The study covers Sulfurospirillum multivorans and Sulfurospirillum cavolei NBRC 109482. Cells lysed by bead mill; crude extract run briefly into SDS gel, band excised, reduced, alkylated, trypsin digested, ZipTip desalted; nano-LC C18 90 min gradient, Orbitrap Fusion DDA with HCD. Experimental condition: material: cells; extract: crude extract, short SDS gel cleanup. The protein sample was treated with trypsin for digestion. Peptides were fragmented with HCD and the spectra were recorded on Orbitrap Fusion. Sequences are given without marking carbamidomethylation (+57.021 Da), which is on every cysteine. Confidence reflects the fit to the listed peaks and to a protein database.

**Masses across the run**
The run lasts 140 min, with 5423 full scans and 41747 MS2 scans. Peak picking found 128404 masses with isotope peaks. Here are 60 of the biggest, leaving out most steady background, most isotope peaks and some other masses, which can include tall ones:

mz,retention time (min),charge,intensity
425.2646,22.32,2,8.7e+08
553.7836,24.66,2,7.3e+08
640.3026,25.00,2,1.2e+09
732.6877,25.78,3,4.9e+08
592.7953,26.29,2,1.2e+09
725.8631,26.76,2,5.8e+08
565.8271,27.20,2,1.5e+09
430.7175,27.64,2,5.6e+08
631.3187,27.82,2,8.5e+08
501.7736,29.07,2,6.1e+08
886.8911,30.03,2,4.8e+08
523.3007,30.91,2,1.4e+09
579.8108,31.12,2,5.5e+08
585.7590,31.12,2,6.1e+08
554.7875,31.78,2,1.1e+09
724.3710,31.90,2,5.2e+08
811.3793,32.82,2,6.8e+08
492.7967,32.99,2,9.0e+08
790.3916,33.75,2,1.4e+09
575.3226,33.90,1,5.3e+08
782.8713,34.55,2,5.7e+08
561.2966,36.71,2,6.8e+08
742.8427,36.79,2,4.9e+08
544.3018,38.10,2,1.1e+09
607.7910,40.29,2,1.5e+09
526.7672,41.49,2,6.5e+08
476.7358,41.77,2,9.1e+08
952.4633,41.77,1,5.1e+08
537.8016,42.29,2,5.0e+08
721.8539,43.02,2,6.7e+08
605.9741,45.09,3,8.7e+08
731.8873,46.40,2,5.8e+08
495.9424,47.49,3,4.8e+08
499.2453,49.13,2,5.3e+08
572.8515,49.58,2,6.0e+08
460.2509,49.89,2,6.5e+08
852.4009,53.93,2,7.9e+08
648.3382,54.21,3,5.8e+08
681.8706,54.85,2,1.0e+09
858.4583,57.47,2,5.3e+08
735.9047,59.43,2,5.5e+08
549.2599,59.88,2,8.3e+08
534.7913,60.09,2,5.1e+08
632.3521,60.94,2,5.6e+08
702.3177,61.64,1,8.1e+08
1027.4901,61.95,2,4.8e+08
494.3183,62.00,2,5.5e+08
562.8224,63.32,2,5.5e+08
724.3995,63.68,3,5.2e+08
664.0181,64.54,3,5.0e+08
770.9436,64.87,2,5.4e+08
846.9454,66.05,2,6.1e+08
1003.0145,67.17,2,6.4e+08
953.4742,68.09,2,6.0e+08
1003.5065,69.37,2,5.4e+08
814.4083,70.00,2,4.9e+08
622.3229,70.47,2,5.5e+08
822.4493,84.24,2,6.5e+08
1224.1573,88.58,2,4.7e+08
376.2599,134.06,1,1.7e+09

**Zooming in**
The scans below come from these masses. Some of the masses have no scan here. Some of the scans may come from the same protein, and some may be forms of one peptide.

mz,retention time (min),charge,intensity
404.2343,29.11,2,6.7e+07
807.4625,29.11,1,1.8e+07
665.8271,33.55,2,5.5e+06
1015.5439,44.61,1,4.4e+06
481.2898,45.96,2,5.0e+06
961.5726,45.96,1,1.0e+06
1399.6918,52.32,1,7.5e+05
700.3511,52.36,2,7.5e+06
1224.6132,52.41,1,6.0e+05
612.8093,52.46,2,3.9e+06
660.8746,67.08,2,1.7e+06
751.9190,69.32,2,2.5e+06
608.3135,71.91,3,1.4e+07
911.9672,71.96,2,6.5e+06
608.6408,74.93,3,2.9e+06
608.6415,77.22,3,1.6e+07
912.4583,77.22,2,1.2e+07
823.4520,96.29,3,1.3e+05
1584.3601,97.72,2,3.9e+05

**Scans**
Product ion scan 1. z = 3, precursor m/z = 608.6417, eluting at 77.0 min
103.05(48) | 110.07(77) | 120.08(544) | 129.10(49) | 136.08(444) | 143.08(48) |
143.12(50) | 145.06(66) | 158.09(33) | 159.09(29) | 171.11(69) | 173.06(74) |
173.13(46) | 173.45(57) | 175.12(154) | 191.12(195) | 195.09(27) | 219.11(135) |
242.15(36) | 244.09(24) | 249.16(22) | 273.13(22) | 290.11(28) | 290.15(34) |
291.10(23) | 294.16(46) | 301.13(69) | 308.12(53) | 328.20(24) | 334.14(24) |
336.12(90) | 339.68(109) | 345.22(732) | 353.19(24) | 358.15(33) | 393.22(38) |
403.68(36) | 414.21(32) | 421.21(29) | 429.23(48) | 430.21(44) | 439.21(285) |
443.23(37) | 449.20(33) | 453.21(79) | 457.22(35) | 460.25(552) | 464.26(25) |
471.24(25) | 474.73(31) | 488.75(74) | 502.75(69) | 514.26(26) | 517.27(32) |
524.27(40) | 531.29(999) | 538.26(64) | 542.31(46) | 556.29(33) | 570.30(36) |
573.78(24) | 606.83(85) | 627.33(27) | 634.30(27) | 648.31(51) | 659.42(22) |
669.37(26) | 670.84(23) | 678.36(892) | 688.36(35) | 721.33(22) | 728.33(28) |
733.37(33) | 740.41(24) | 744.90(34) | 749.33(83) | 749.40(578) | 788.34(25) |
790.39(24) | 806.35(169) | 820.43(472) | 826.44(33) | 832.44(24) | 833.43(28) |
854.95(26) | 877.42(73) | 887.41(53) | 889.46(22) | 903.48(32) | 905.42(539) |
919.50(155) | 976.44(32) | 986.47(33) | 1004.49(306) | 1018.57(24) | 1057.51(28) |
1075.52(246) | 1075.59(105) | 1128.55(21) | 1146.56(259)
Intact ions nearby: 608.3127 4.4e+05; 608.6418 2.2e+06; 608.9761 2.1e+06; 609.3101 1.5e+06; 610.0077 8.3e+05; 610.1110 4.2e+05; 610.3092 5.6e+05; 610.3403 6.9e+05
Fragment assignments: 175.12 y1, 345.22 y3, 460.25 y4, 531.29 y5, 678.36 y6, 339.68 y6++, 749.40 y7, 820.43 y8, 919.50 y9, 1018.57 y10, 1075.59 y11, 606.83 y12++, 688.36 y13++, 744.90 y14++, 826.44 y15++, 854.95 y16++, 173.06 b2, 336.12 b3, 449.20 b4, 749.33 b6, 806.35 b7, 403.68 b7++, 905.42 b8, 453.21 b8++, 1004.49 b9, 502.75 b9++, 1075.52 b10, 538.26 b10++, 1146.56 b11, 573.78 b11++, 158.09 y1-NH3, 328.20 y3-NH3, 443.23 y4-NH3, 514.26 y5-NH3, 788.34 b7-H2O, 887.41 b8-H2O, 986.47 b9-H2O, 1057.51 b10-H2O, 1128.55 b11-H2O, 145.06 a2, 308.12 a3, 421.21 a4, 721.33 a6, 877.42 a8, 143.08 internal AA, 143.12 internal VA-CO, 171.11 internal VA, 191.12 internal AF-CO, 195.09 internal HG, 219.11 internal AF, 242.15 internal VAA, 244.09 internal ADG, 273.13 internal YH-CO, 290.15 internal AAF, 294.16 internal HGV, 301.13 internal YH, 334.14 internal FAD, 358.15 internal YHG, 393.22 internal HGVV, 414.21 internal LYH, 457.22 internal YHGV, 471.24 internal LYHG, 110.07 Imm-H, 120.08 Imm-F, 136.08 Imm-Y
Assignment: N(deam)GYLYHGVVAAFADGLR [firm, 99%]

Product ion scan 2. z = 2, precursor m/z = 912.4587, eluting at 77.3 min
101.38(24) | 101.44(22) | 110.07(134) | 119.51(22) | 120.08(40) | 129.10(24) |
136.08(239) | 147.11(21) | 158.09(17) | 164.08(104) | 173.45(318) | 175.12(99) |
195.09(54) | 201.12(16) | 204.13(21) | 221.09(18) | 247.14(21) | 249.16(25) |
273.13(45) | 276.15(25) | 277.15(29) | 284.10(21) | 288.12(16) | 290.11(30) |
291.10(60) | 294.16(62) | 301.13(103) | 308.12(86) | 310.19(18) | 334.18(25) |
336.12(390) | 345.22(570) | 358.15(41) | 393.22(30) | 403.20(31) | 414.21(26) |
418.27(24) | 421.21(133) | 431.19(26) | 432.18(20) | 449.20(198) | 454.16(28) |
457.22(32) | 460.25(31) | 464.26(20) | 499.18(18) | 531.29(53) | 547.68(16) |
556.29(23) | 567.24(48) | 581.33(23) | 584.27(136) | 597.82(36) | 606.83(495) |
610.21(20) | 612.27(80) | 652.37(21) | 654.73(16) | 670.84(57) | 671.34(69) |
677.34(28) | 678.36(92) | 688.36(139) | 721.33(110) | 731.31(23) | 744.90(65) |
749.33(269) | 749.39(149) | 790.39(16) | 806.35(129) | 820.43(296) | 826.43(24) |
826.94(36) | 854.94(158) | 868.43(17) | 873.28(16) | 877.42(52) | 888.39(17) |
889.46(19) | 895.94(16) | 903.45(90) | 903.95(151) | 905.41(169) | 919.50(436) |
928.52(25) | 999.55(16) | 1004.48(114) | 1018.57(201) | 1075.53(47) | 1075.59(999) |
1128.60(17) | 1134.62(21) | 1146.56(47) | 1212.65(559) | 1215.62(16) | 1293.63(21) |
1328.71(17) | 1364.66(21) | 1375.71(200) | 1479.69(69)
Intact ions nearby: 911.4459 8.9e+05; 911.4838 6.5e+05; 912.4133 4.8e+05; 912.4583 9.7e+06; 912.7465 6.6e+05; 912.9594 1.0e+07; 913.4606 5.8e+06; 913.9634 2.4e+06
The same neutral mass as scan 1, at another charge and at about the same time. The peaks in common include scan 1's y9, y10, y11, y12++, y13++, y14++, y15++ and y16++.
Fragment assignments: 175.12 y1, 345.22 y3, 460.25 y4, 531.29 y5, 678.36 y6, 749.39 y7, 820.43 y8, 919.50 y9, 1018.57 y10, 1075.59 y11, 1212.65 y12, 606.83 y12++, 1375.71 y13, 688.36 y13++, 744.90 y14++, 826.43 y15++, 854.94 y16++, 336.12 b3, 449.20 b4, 612.27 b5, 749.33 b6, 806.35 b7, 905.41 b8, 1004.48 b9, 1075.53 b10, 1146.56 b11, 1293.63 b12, 1364.66 b13, 1479.69 b14, 158.09 y1-NH3, 597.82 y12-H2O++, 431.19 b4-H2O, 432.18 b4-NH3, 731.31 b6-H2O, 888.39 b8-NH3, 308.12 a3, 421.21 a4, 584.27 a5, 721.33 a6, 877.42 a8, 903.45 p-H2O++, 903.95 p-NH3++, 195.09 internal HG, 221.09 internal GY, 249.16 internal YL-CO, 273.13 internal YH-CO, 277.15 internal YL, 294.16 internal HGV, 301.13 internal YH, 334.18 internal GYL, 358.15 internal YHG, 393.22 internal HGVV, 414.21 internal LYH, 457.22 internal YHGV, 110.07 Imm-H, 120.08 Imm-F, 136.08 Imm-Y, 826.94 y15++ iso1
Assignment: N(deam)GYLYHGVVAAFADGLR [firm, 99%]

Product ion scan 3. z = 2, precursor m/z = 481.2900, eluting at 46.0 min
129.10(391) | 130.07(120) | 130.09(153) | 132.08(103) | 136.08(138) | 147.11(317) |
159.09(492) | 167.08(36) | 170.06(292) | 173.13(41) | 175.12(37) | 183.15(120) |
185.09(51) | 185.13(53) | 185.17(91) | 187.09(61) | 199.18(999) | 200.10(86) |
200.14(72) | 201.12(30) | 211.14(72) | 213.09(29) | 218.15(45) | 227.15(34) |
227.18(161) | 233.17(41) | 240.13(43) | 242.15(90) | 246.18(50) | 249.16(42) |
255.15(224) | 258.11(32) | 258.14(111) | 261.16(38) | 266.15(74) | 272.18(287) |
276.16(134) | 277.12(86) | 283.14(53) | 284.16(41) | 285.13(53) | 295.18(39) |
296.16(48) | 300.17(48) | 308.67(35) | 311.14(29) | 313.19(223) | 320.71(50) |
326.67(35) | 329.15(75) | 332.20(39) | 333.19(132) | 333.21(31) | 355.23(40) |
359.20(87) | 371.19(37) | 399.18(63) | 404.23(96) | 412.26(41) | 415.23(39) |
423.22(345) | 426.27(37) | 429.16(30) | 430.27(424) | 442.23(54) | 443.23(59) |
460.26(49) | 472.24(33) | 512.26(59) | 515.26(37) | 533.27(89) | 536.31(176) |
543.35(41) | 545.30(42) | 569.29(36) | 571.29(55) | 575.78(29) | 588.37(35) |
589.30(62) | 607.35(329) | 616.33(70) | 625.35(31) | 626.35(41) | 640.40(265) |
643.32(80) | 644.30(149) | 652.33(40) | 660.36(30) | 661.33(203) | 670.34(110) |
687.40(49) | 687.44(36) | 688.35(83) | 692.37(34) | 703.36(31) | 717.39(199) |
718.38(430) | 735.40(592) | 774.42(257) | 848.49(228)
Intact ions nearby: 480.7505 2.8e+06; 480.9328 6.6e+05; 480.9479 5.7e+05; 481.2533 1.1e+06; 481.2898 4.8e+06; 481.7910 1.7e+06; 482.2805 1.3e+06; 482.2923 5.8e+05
Fragment assignments: 147.11 y1, 276.16 y2, 423.22 y3, 536.31 y4, 607.35 y5, 735.40 y6, 848.49 y7, 227.18 b2, 355.23 b3, 426.27 b4, 129.10 y1-H2O, 130.09 y1-NH3, 258.14 y2-H2O, 717.39 y6-H2O, 718.38 y6-NH3, 359.20 y6-H2O++, 199.18 a2, 313.19 internal IQA, 332.20 internal ALF, 460.26 internal QALF
Assignment: IIQALFEK [firm, 99%]
Probable co-eluting peptide: WLQEAWK/2 at m/z 480.75, with 300.17 b2, 333.19 y2, 404.23 y3, 533.27 y4, 661.33 y5, 774.42 y6

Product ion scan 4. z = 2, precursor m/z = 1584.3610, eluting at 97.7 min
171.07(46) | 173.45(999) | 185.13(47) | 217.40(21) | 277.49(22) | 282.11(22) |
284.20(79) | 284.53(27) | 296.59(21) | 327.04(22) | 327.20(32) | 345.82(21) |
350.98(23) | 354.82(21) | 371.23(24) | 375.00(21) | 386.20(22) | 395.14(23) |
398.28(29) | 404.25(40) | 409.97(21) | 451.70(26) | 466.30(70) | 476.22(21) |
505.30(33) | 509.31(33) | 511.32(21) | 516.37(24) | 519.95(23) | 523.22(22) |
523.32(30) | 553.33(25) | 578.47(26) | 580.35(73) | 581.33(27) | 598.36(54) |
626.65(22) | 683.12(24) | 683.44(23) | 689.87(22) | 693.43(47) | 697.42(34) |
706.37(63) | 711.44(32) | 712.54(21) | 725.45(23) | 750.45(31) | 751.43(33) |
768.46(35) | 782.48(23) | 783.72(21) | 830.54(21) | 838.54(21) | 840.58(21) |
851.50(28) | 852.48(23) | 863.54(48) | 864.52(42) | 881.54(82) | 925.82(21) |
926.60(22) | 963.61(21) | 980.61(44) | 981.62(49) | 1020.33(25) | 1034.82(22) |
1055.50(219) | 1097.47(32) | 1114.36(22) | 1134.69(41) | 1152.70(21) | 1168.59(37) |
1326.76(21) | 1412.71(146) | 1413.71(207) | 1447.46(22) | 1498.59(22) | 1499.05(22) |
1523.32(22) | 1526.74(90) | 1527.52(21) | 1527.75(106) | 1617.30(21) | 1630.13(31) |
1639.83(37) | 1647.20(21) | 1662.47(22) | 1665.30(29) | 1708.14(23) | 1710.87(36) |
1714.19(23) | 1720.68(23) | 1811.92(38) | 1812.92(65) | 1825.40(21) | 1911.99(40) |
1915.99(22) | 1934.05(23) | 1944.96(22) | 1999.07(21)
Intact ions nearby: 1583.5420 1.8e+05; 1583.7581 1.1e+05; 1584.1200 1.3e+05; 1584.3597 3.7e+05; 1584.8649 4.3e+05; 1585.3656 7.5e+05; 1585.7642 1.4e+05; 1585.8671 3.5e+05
Fragment assignments: none
Assignment: no confident match

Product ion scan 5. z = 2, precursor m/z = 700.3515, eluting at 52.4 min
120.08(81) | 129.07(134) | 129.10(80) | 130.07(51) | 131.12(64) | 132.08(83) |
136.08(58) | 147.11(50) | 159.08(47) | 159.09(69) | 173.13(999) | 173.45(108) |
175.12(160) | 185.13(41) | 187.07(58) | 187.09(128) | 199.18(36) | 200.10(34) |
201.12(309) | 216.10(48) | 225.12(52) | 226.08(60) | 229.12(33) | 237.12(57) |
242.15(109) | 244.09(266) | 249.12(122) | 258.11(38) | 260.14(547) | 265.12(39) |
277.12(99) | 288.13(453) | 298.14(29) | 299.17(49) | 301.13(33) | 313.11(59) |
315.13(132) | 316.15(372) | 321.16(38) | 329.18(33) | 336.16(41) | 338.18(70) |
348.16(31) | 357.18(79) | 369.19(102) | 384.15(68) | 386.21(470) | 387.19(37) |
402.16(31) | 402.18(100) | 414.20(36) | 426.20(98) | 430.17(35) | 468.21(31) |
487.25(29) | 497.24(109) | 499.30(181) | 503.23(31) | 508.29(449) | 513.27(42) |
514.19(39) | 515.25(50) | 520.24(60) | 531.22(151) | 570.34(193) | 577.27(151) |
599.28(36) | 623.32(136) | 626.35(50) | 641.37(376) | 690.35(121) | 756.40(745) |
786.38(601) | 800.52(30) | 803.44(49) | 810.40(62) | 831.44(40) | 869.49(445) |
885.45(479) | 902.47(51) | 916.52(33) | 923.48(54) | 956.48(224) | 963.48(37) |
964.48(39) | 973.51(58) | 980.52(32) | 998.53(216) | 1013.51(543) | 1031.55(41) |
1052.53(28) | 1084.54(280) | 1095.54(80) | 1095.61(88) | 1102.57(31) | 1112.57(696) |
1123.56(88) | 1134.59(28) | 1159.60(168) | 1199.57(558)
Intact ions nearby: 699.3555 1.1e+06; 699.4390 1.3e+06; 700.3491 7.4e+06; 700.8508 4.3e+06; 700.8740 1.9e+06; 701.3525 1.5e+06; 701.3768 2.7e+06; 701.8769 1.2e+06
Fragment assignments: 175.12 y1, 338.18 y2, 508.29 y4, 623.32 y5, 786.38 y6, 885.45 y7, 956.48 y8, 1013.51 y9, 1084.54 y10, 1199.57 y11, 201.12 b2, 316.15 b3, 387.19 b4, 515.25 b6, 321.16 y2-NH3, 298.14 b3-H2O, 426.20 b5-H2O, 497.24 b6-H2O, 173.13 a2, 487.25 a6, 200.10 internal AGA, 244.09 internal DAG, 299.17 internal AGAV, 315.13 internal DAGA, 357.18 internal IDAG, 136.08 Imm-Y
Assignment: SIDAGAVYDGIYR [good, 90%]
Probable co-eluting peptide: TWNEIDAALPNR/2 at m/z 700.35, with 288.13 b2, 386.21 y3, 402.18 b3, 499.30 y4, 531.22 b4, 570.34 y5, 641.37 y6, 756.40 y7, 869.49 y8, 998.53 y9, 1112.57 y10

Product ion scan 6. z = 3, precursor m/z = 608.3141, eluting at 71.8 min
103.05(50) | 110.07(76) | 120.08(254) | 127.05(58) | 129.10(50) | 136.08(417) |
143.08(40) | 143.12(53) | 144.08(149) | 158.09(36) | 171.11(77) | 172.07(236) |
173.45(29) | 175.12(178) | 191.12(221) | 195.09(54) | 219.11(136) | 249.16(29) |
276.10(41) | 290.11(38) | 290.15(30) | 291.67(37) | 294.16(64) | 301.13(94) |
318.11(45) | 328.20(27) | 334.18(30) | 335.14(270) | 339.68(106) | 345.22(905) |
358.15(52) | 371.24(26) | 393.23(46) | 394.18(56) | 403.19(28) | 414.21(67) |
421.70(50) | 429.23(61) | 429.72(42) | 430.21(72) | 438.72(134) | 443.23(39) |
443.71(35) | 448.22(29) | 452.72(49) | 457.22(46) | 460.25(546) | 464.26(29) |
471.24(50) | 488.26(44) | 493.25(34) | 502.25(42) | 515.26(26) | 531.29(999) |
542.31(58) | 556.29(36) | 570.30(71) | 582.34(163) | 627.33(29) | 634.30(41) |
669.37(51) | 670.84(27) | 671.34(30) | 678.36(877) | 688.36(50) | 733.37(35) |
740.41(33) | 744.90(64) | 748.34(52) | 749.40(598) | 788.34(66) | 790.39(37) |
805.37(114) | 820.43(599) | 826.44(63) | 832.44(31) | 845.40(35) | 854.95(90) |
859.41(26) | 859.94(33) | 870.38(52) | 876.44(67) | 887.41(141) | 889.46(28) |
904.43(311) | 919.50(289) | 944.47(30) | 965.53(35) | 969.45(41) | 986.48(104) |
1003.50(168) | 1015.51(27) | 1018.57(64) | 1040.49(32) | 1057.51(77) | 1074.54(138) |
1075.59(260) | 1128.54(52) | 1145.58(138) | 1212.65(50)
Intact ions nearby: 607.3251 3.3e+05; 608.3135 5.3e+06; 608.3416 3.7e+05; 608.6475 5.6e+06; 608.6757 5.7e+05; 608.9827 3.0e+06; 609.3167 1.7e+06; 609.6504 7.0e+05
Compared with scan 2, the neutral mass is about 0.98 Da lighter. Recurring here: that scan's y9, y10, y11, y12, y13++, y14++, y15++ and y16++. Shifted by that mass: that scan's b3 to 335.14, b4 to 448.22, b6 to 748.34, b7 to 805.37, b8 to 904.43.
Fragment assignments: 175.12 y1, 345.22 y3, 460.25 y4, 531.29 y5, 678.36 y6, 339.68 y6++, 749.40 y7, 820.43 y8, 919.50 y9, 1018.57 y10, 1075.59 y11, 1212.65 y12, 688.36 y13++, 744.90 y14++, 826.44 y15++, 854.95 y16++, 172.07 b2, 335.14 b3, 448.22 b4, 748.34 b6, 805.37 b7, 403.19 b7++, 904.43 b8, 452.72 b8++, 1003.50 b9, 502.25 b9++, 1074.54 b10, 1145.58 b11, 158.09 y1-NH3, 328.20 y3-NH3, 443.23 y4-NH3, 318.11 b3-NH3, 430.21 b4-H2O, 788.34 b7-NH3, 394.18 b7-H2O++, 887.41 b8-NH3, 443.71 b8-H2O++, 986.48 b9-NH3, 493.25 b9-H2O++, 1057.51 b10-NH3, 144.08 a2, 876.44 a8, 143.08 internal AA, 143.12 internal VA-CO, 171.11 internal VA, 191.12 internal AF-CO, 195.09 internal HG, 219.11 internal AF, 290.15 internal AAF, 294.16 internal HGV, 301.13 internal YH, 334.18 internal GYL, 358.15 internal YHG, 393.23 internal HGVV, 414.21 internal LYH, 457.22 internal YHGV, 471.24 internal LYHG, 110.07 Imm-H, 120.08 Imm-F, 136.08 Imm-Y
Assignment: NGYLYHGVVAAFADGLR [firm, 99%]

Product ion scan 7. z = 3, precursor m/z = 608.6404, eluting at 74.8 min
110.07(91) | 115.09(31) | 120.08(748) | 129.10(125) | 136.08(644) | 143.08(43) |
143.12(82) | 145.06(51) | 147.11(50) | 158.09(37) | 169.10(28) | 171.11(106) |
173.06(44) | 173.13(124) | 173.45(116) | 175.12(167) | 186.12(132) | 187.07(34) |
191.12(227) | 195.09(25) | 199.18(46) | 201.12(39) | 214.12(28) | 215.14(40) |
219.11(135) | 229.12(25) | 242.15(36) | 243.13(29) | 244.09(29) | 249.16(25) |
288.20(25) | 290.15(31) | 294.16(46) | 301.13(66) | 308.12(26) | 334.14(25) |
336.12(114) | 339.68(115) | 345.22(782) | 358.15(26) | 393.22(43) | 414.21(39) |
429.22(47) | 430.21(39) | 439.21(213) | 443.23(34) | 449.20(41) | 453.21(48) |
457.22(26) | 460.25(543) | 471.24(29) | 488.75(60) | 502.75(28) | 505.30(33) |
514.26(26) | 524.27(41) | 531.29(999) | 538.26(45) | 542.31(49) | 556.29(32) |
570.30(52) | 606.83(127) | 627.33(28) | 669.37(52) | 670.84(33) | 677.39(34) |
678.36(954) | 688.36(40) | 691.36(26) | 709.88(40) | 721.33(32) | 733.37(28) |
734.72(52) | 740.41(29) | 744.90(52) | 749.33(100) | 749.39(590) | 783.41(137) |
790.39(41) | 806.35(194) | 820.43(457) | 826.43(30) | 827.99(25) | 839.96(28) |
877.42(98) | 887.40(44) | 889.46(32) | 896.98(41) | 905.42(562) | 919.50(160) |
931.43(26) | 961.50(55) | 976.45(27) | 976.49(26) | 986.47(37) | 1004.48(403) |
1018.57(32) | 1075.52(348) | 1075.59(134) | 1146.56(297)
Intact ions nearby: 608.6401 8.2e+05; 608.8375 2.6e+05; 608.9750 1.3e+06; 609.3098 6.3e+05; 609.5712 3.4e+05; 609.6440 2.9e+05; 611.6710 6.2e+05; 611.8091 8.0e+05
Same neutral mass as scan 2, at another charge, but 2 min earlier. The peaks in common include scan 2's y8, y9, y10, y11, y12++, y13++, y14++ and y15++.
Fragment assignments: 175.12 y1, 288.20 y2, 345.22 y3, 460.25 y4, 531.29 y5, 678.36 y6, 339.68 y6++, 749.39 y7, 820.43 y8, 919.50 y9, 1018.57 y10, 1075.59 y11, 606.83 y12++, 688.36 y13++, 744.90 y14++, 826.43 y15++, 173.06 b2, 336.12 b3, 449.20 b4, 749.33 b6, 806.35 b7, 905.42 b8, 453.21 b8++, 1004.48 b9, 502.75 b9++, 1075.52 b10, 538.26 b10++, 1146.56 b11, 158.09 y1-NH3, 443.23 y4-NH3, 514.26 y5-NH3, 887.40 b8-H2O, 986.47 b9-H2O, 145.06 a2, 308.12 a3, 721.33 a6, 877.42 a8, 976.49 a9, 115.09 internal AA-CO, 143.08 internal AA, 143.12 internal VA-CO, 171.11 internal VA, 187.07 internal AD, 191.12 internal AF-CO, 195.09 internal HG, 219.11 internal AF, 242.15 internal VAA, 244.09 internal ADG, 290.15 internal AAF, 294.16 internal HGV, 301.13 internal YH, 334.14 internal FAD, 358.15 internal YHG, 393.22 internal HGVV, 414.21 internal LYH, 457.22 internal YHGV, 471.24 internal LYHG, 110.07 Imm-H, 120.08 Imm-F, 136.08 Imm-Y
Assignment: N(deam)GYLYHGVVAAFADGLR [firm, 99%]

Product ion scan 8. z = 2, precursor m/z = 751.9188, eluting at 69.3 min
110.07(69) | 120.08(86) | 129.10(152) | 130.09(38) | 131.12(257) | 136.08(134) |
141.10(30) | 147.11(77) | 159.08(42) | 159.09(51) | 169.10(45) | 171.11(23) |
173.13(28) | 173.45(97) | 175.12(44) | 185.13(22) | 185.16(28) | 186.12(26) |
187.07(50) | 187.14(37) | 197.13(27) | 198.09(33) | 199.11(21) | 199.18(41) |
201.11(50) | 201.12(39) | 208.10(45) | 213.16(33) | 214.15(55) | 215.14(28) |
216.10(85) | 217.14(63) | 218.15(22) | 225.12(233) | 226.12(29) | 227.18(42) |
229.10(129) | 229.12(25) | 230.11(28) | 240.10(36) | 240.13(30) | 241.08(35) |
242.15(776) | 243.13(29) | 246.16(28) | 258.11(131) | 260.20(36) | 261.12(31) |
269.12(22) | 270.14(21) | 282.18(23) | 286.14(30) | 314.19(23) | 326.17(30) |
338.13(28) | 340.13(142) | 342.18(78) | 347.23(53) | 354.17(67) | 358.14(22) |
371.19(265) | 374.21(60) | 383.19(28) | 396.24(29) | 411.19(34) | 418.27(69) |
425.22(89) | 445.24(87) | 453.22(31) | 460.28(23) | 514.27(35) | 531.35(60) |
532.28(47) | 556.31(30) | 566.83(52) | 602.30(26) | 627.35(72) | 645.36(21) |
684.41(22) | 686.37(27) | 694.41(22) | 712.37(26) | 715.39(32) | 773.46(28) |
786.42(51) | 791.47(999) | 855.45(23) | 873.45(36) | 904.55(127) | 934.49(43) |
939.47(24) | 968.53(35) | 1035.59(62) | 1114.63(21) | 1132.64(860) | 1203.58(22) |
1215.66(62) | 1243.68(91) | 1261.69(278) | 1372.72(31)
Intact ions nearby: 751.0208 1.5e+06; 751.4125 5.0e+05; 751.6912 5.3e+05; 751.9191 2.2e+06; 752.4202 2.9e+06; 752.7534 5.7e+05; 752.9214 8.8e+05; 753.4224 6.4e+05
Fragment assignments: 147.11 y1, 260.20 y2, 347.23 y3, 418.27 y4, 531.35 y5, 694.41 y6, 791.47 y7, 396.24 y7++, 904.55 y8, 1035.59 y9, 1132.64 y10, 566.83 y10++, 1261.69 y11, 242.15 b2, 371.19 b3, 712.37 b6, 129.10 y1-H2O, 130.09 y1-NH3, 773.46 y7-H2O, 1114.63 y10-H2O, 1243.68 y11-H2O, 1372.72 y12-NH3, 686.37 y12-H2O++, 225.12 b2-NH3, 354.17 b3-NH3, 214.15 a2, 159.08 internal AS, 173.13 internal SI-CO, 185.13 internal LA, 201.11 internal PM-CO, 201.12 internal SI, 229.10 internal PM, 230.11 internal QE-CO, 240.10 internal QE-H2O, 258.11 internal QE, 261.12 internal PY, 340.13 internal EPM-H2O, 342.18 internal PMI, 358.14 internal EPM, 374.21 internal IPY, 445.24 internal PYLA, 532.28 internal PYLAS, 602.30 internal PMIPY, 645.36 internal PYLASI, 715.39 internal PMIPYL, 136.08 Imm-Y
Assignment: LQEPMIPYLASIK [firm, 99%]

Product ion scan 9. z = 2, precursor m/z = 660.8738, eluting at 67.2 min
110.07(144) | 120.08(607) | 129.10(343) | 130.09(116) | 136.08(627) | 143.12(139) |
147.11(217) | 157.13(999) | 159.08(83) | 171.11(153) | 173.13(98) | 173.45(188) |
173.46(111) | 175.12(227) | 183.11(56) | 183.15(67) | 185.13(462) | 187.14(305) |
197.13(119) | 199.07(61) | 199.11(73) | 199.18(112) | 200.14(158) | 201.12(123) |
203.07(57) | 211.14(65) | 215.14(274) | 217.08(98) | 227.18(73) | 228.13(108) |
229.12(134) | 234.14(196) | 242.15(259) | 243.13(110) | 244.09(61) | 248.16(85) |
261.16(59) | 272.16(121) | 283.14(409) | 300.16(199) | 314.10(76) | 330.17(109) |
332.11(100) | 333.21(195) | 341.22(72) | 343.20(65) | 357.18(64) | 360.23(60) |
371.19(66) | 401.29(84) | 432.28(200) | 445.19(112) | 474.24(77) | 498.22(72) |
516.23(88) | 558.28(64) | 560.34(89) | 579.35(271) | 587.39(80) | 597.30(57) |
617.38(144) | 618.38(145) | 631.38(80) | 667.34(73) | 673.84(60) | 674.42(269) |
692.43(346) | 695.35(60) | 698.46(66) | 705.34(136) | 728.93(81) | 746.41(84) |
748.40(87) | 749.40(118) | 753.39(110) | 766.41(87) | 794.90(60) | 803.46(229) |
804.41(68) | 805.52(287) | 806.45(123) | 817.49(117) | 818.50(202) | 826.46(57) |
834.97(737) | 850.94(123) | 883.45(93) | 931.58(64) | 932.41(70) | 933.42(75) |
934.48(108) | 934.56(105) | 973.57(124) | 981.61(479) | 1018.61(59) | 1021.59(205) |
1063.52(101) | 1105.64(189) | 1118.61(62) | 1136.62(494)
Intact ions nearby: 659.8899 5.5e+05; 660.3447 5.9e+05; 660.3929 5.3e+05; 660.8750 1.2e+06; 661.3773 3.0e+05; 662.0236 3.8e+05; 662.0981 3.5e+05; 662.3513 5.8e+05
Fragment assignments: 147.11 y1, 234.14 y2, 333.21 y3, 432.28 y4, 579.35 y5, 692.43 y6, 805.52 y7, 934.56 y8, 1021.59 y9, 1136.62 y10, 185.13 b2, 300.16 b3, 516.23 b5, 129.10 y1-H2O, 130.09 y1-NH3, 674.42 y6-H2O, 1118.61 y10-H2O, 498.22 b5-H2O, 157.13 a2, 272.16 a3, 314.10 internal DSE-H2O, 330.17 internal SEI, 332.11 internal DSE, 360.23 internal IFV, 445.19 internal LDSE, 120.08 Imm-F
Assignment: ALDSEIIFVVSK [firm, 99%]

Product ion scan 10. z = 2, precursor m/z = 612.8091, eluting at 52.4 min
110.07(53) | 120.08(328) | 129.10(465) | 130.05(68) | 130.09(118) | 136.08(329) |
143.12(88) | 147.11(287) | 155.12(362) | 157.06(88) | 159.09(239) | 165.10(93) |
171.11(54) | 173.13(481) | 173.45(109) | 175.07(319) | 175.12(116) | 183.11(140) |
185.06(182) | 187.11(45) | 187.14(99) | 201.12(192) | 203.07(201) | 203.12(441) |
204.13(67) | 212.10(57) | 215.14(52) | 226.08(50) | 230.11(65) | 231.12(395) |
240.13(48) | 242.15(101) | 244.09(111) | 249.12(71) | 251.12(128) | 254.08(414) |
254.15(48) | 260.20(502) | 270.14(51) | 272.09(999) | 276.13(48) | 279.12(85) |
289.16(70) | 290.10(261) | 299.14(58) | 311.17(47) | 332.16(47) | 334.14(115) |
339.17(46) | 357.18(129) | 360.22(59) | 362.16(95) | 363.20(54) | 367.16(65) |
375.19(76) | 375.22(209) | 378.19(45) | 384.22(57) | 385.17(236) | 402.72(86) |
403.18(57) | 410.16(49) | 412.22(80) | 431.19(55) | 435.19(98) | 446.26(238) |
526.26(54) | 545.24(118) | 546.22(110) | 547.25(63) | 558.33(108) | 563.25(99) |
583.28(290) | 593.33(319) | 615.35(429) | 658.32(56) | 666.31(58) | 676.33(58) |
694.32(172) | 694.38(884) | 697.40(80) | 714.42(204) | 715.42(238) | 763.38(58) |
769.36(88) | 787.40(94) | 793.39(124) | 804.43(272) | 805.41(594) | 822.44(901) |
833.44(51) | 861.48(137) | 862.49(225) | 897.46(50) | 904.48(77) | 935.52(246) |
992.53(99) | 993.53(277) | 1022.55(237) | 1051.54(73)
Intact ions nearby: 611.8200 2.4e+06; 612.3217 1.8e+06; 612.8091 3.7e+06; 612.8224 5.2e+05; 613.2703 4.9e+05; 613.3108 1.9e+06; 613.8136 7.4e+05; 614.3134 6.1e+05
Fragment assignments: 147.11 y1, 260.20 y2, 375.22 y3, 446.26 y4, 593.33 y5, 694.38 y6, 822.44 y7, 935.52 y8, 1022.55 y9, 203.07 b2, 290.10 b3, 403.18 b4, 129.10 y1-H2O, 130.09 y1-NH3, 804.43 y7-H2O, 805.41 y7-NH3, 402.72 y7-H2O++, 185.06 b2-H2O, 272.09 b3-H2O, 385.17 b4-H2O, 175.07 a2, 375.19 a4, 173.13 internal SI-CO, 183.11 internal SI-H2O, 201.12 internal SI, 212.10 internal QT-H2O, 230.11 internal QT, 242.15 internal IQ, 249.12 internal TF, 334.14 internal FAD, 435.19 internal TFAD, 120.08 Imm-F
Assignment: DSSIQTFADLK [firm, 99%]
Probable co-eluting peptide: VMMFVGPTGVGK/2 at m/z 611.82, with 204.13 y2, 231.12 b2, 360.22 y4, 362.16 b3, 558.33 y6, 615.35 y7, 714.42 y8, 861.48 y9, 992.53 y10

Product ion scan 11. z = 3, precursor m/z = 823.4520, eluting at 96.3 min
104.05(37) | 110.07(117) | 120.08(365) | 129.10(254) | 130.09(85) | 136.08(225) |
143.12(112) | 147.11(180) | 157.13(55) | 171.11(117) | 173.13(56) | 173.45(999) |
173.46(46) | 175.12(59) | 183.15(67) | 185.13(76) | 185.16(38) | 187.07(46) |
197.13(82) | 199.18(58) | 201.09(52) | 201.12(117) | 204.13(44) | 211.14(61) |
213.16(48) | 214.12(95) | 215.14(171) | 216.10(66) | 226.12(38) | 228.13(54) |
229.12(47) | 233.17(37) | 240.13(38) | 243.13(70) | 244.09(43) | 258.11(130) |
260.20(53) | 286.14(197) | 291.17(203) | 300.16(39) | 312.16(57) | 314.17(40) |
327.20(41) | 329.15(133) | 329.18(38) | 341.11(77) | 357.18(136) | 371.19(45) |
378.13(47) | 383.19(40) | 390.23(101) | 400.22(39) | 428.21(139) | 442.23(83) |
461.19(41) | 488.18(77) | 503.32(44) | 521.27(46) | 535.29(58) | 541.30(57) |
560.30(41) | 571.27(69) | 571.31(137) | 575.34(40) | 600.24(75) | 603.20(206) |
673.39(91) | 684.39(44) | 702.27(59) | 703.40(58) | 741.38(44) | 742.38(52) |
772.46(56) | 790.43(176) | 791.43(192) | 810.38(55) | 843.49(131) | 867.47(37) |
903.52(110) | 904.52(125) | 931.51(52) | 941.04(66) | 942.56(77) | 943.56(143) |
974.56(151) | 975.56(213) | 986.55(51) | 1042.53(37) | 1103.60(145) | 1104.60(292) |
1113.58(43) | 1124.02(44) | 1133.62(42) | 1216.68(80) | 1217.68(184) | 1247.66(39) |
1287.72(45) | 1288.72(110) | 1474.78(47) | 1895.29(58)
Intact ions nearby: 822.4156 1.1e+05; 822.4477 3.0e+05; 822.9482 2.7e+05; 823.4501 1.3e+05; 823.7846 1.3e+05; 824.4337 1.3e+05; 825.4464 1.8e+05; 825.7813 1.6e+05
Fragment assignments: 147.11 y1, 503.32 y4, 790.43 y21+++, 171.11 b2, 428.21 b4, 541.30 b5, 129.10 y1-H2O, 130.09 y1-NH3, 143.12 a2, 400.22 a4, 110.07 Imm-H
Assignment: VAQELGITHVEAELLPHQKVEK [tentative, 50%]

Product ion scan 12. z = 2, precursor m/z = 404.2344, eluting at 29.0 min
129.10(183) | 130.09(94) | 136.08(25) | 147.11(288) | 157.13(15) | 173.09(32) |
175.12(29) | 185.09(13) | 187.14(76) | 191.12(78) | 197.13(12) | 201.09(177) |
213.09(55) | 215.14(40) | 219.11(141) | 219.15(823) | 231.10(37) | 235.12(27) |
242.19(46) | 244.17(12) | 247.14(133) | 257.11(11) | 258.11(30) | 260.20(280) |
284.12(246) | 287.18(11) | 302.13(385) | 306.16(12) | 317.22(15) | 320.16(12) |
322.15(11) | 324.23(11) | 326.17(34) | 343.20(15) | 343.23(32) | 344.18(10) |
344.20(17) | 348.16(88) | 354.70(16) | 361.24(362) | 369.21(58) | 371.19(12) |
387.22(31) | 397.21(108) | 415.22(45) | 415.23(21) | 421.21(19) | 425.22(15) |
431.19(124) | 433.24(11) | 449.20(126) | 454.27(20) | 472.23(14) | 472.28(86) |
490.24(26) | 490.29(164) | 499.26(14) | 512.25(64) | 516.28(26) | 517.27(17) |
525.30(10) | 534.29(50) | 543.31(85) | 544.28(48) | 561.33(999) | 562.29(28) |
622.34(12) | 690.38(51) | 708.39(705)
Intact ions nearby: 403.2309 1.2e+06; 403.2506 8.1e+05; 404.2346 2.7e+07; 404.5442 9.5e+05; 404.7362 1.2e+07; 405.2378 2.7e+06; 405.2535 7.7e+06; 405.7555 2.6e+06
Fragment assignments: 147.11 y1, 260.20 y2, 361.24 y3, 490.29 y4, 561.33 y5, 708.39 y6, 354.70 y6++, 247.14 b2, 129.10 y1-H2O, 130.09 y1-NH3, 242.19 y2-H2O, 343.23 y3-H2O, 472.28 y4-H2O, 543.31 y5-H2O, 690.38 y6-H2O, 219.15 a2, 173.09 internal AE-CO, 187.14 internal TL-CO, 191.12 internal FA-CO, 197.13 internal TL-H2O, 201.09 internal AE, 213.09 internal ET-H2O, 215.14 internal TL, 219.11 internal FA, 231.10 internal ET, 284.12 internal AET-H2O, 302.13 internal AET, 326.17 internal ETL-H2O, 344.18 internal ETL, 348.16 internal FAE, 415.22 internal AETL, 449.20 internal FAET
Assignment: VFAETLK [firm, 99%]

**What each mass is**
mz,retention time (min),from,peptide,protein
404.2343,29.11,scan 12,VFAETLK,rplR
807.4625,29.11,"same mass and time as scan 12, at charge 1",VFAETLK,rplR
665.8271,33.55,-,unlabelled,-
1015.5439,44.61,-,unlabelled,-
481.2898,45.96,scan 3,IIQALFEK,Phosphonate-binding periplasmic protein (A0AA86DYM3)
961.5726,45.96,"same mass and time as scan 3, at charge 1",IIQALFEK,Phosphonate-binding periplasmic protein (A0AA86DYM3)
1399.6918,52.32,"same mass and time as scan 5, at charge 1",SIDAGAVYDGIYR,Phosphonate-binding periplasmic protein (A0AA86DYM3)
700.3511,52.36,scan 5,SIDAGAVYDGIYR,Phosphonate-binding periplasmic protein (A0AA86DYM3)
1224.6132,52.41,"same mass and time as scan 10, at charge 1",DSSIQTFADLK,Phosphonate-binding periplasmic protein (A0AA86DYM3)
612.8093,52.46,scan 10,DSSIQTFADLK,Phosphonate-binding periplasmic protein (A0AA86DYM3)
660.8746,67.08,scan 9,ALDSEIIFVVSK,Phosphonate-binding periplasmic protein (A0AA86DYM3)
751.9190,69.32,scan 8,LQEPMIPYLASIK,Phosphonate-binding periplasmic protein (A0AA86DYM3)
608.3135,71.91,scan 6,NGYLYHGVVAAFADGLR,rplR
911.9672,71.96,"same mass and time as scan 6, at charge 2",NGYLYHGVVAAFADGLR,rplR
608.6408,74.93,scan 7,N(deam)GYLYHGVVAAFADGLR,rplR
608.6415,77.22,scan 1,N(deam)GYLYHGVVAAFADGLR,rplR
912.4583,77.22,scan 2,N(deam)GYLYHGVVAAFADGLR,rplR
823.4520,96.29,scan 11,VAQELGITHVEAELLPHQKVEK (only a guess),-
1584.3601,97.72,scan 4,unlabelled,-

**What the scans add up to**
- Scans 1, 2, 6, 7 and 12: 2 peptides of Large ribosomal subunit protein uL18 (rplR, A0AA86ANT6). These scans cover residues 78-84 and 96-112 of its 118 residues.
- Scans 3, 5, 8, 9 and 10: 5 peptides of Phosphonate-binding periplasmic protein (SMUL_2180, A0AA86DYM3). These scans cover residues 52-63, 92-104, 125-135 and 180-200 of its 270 residues.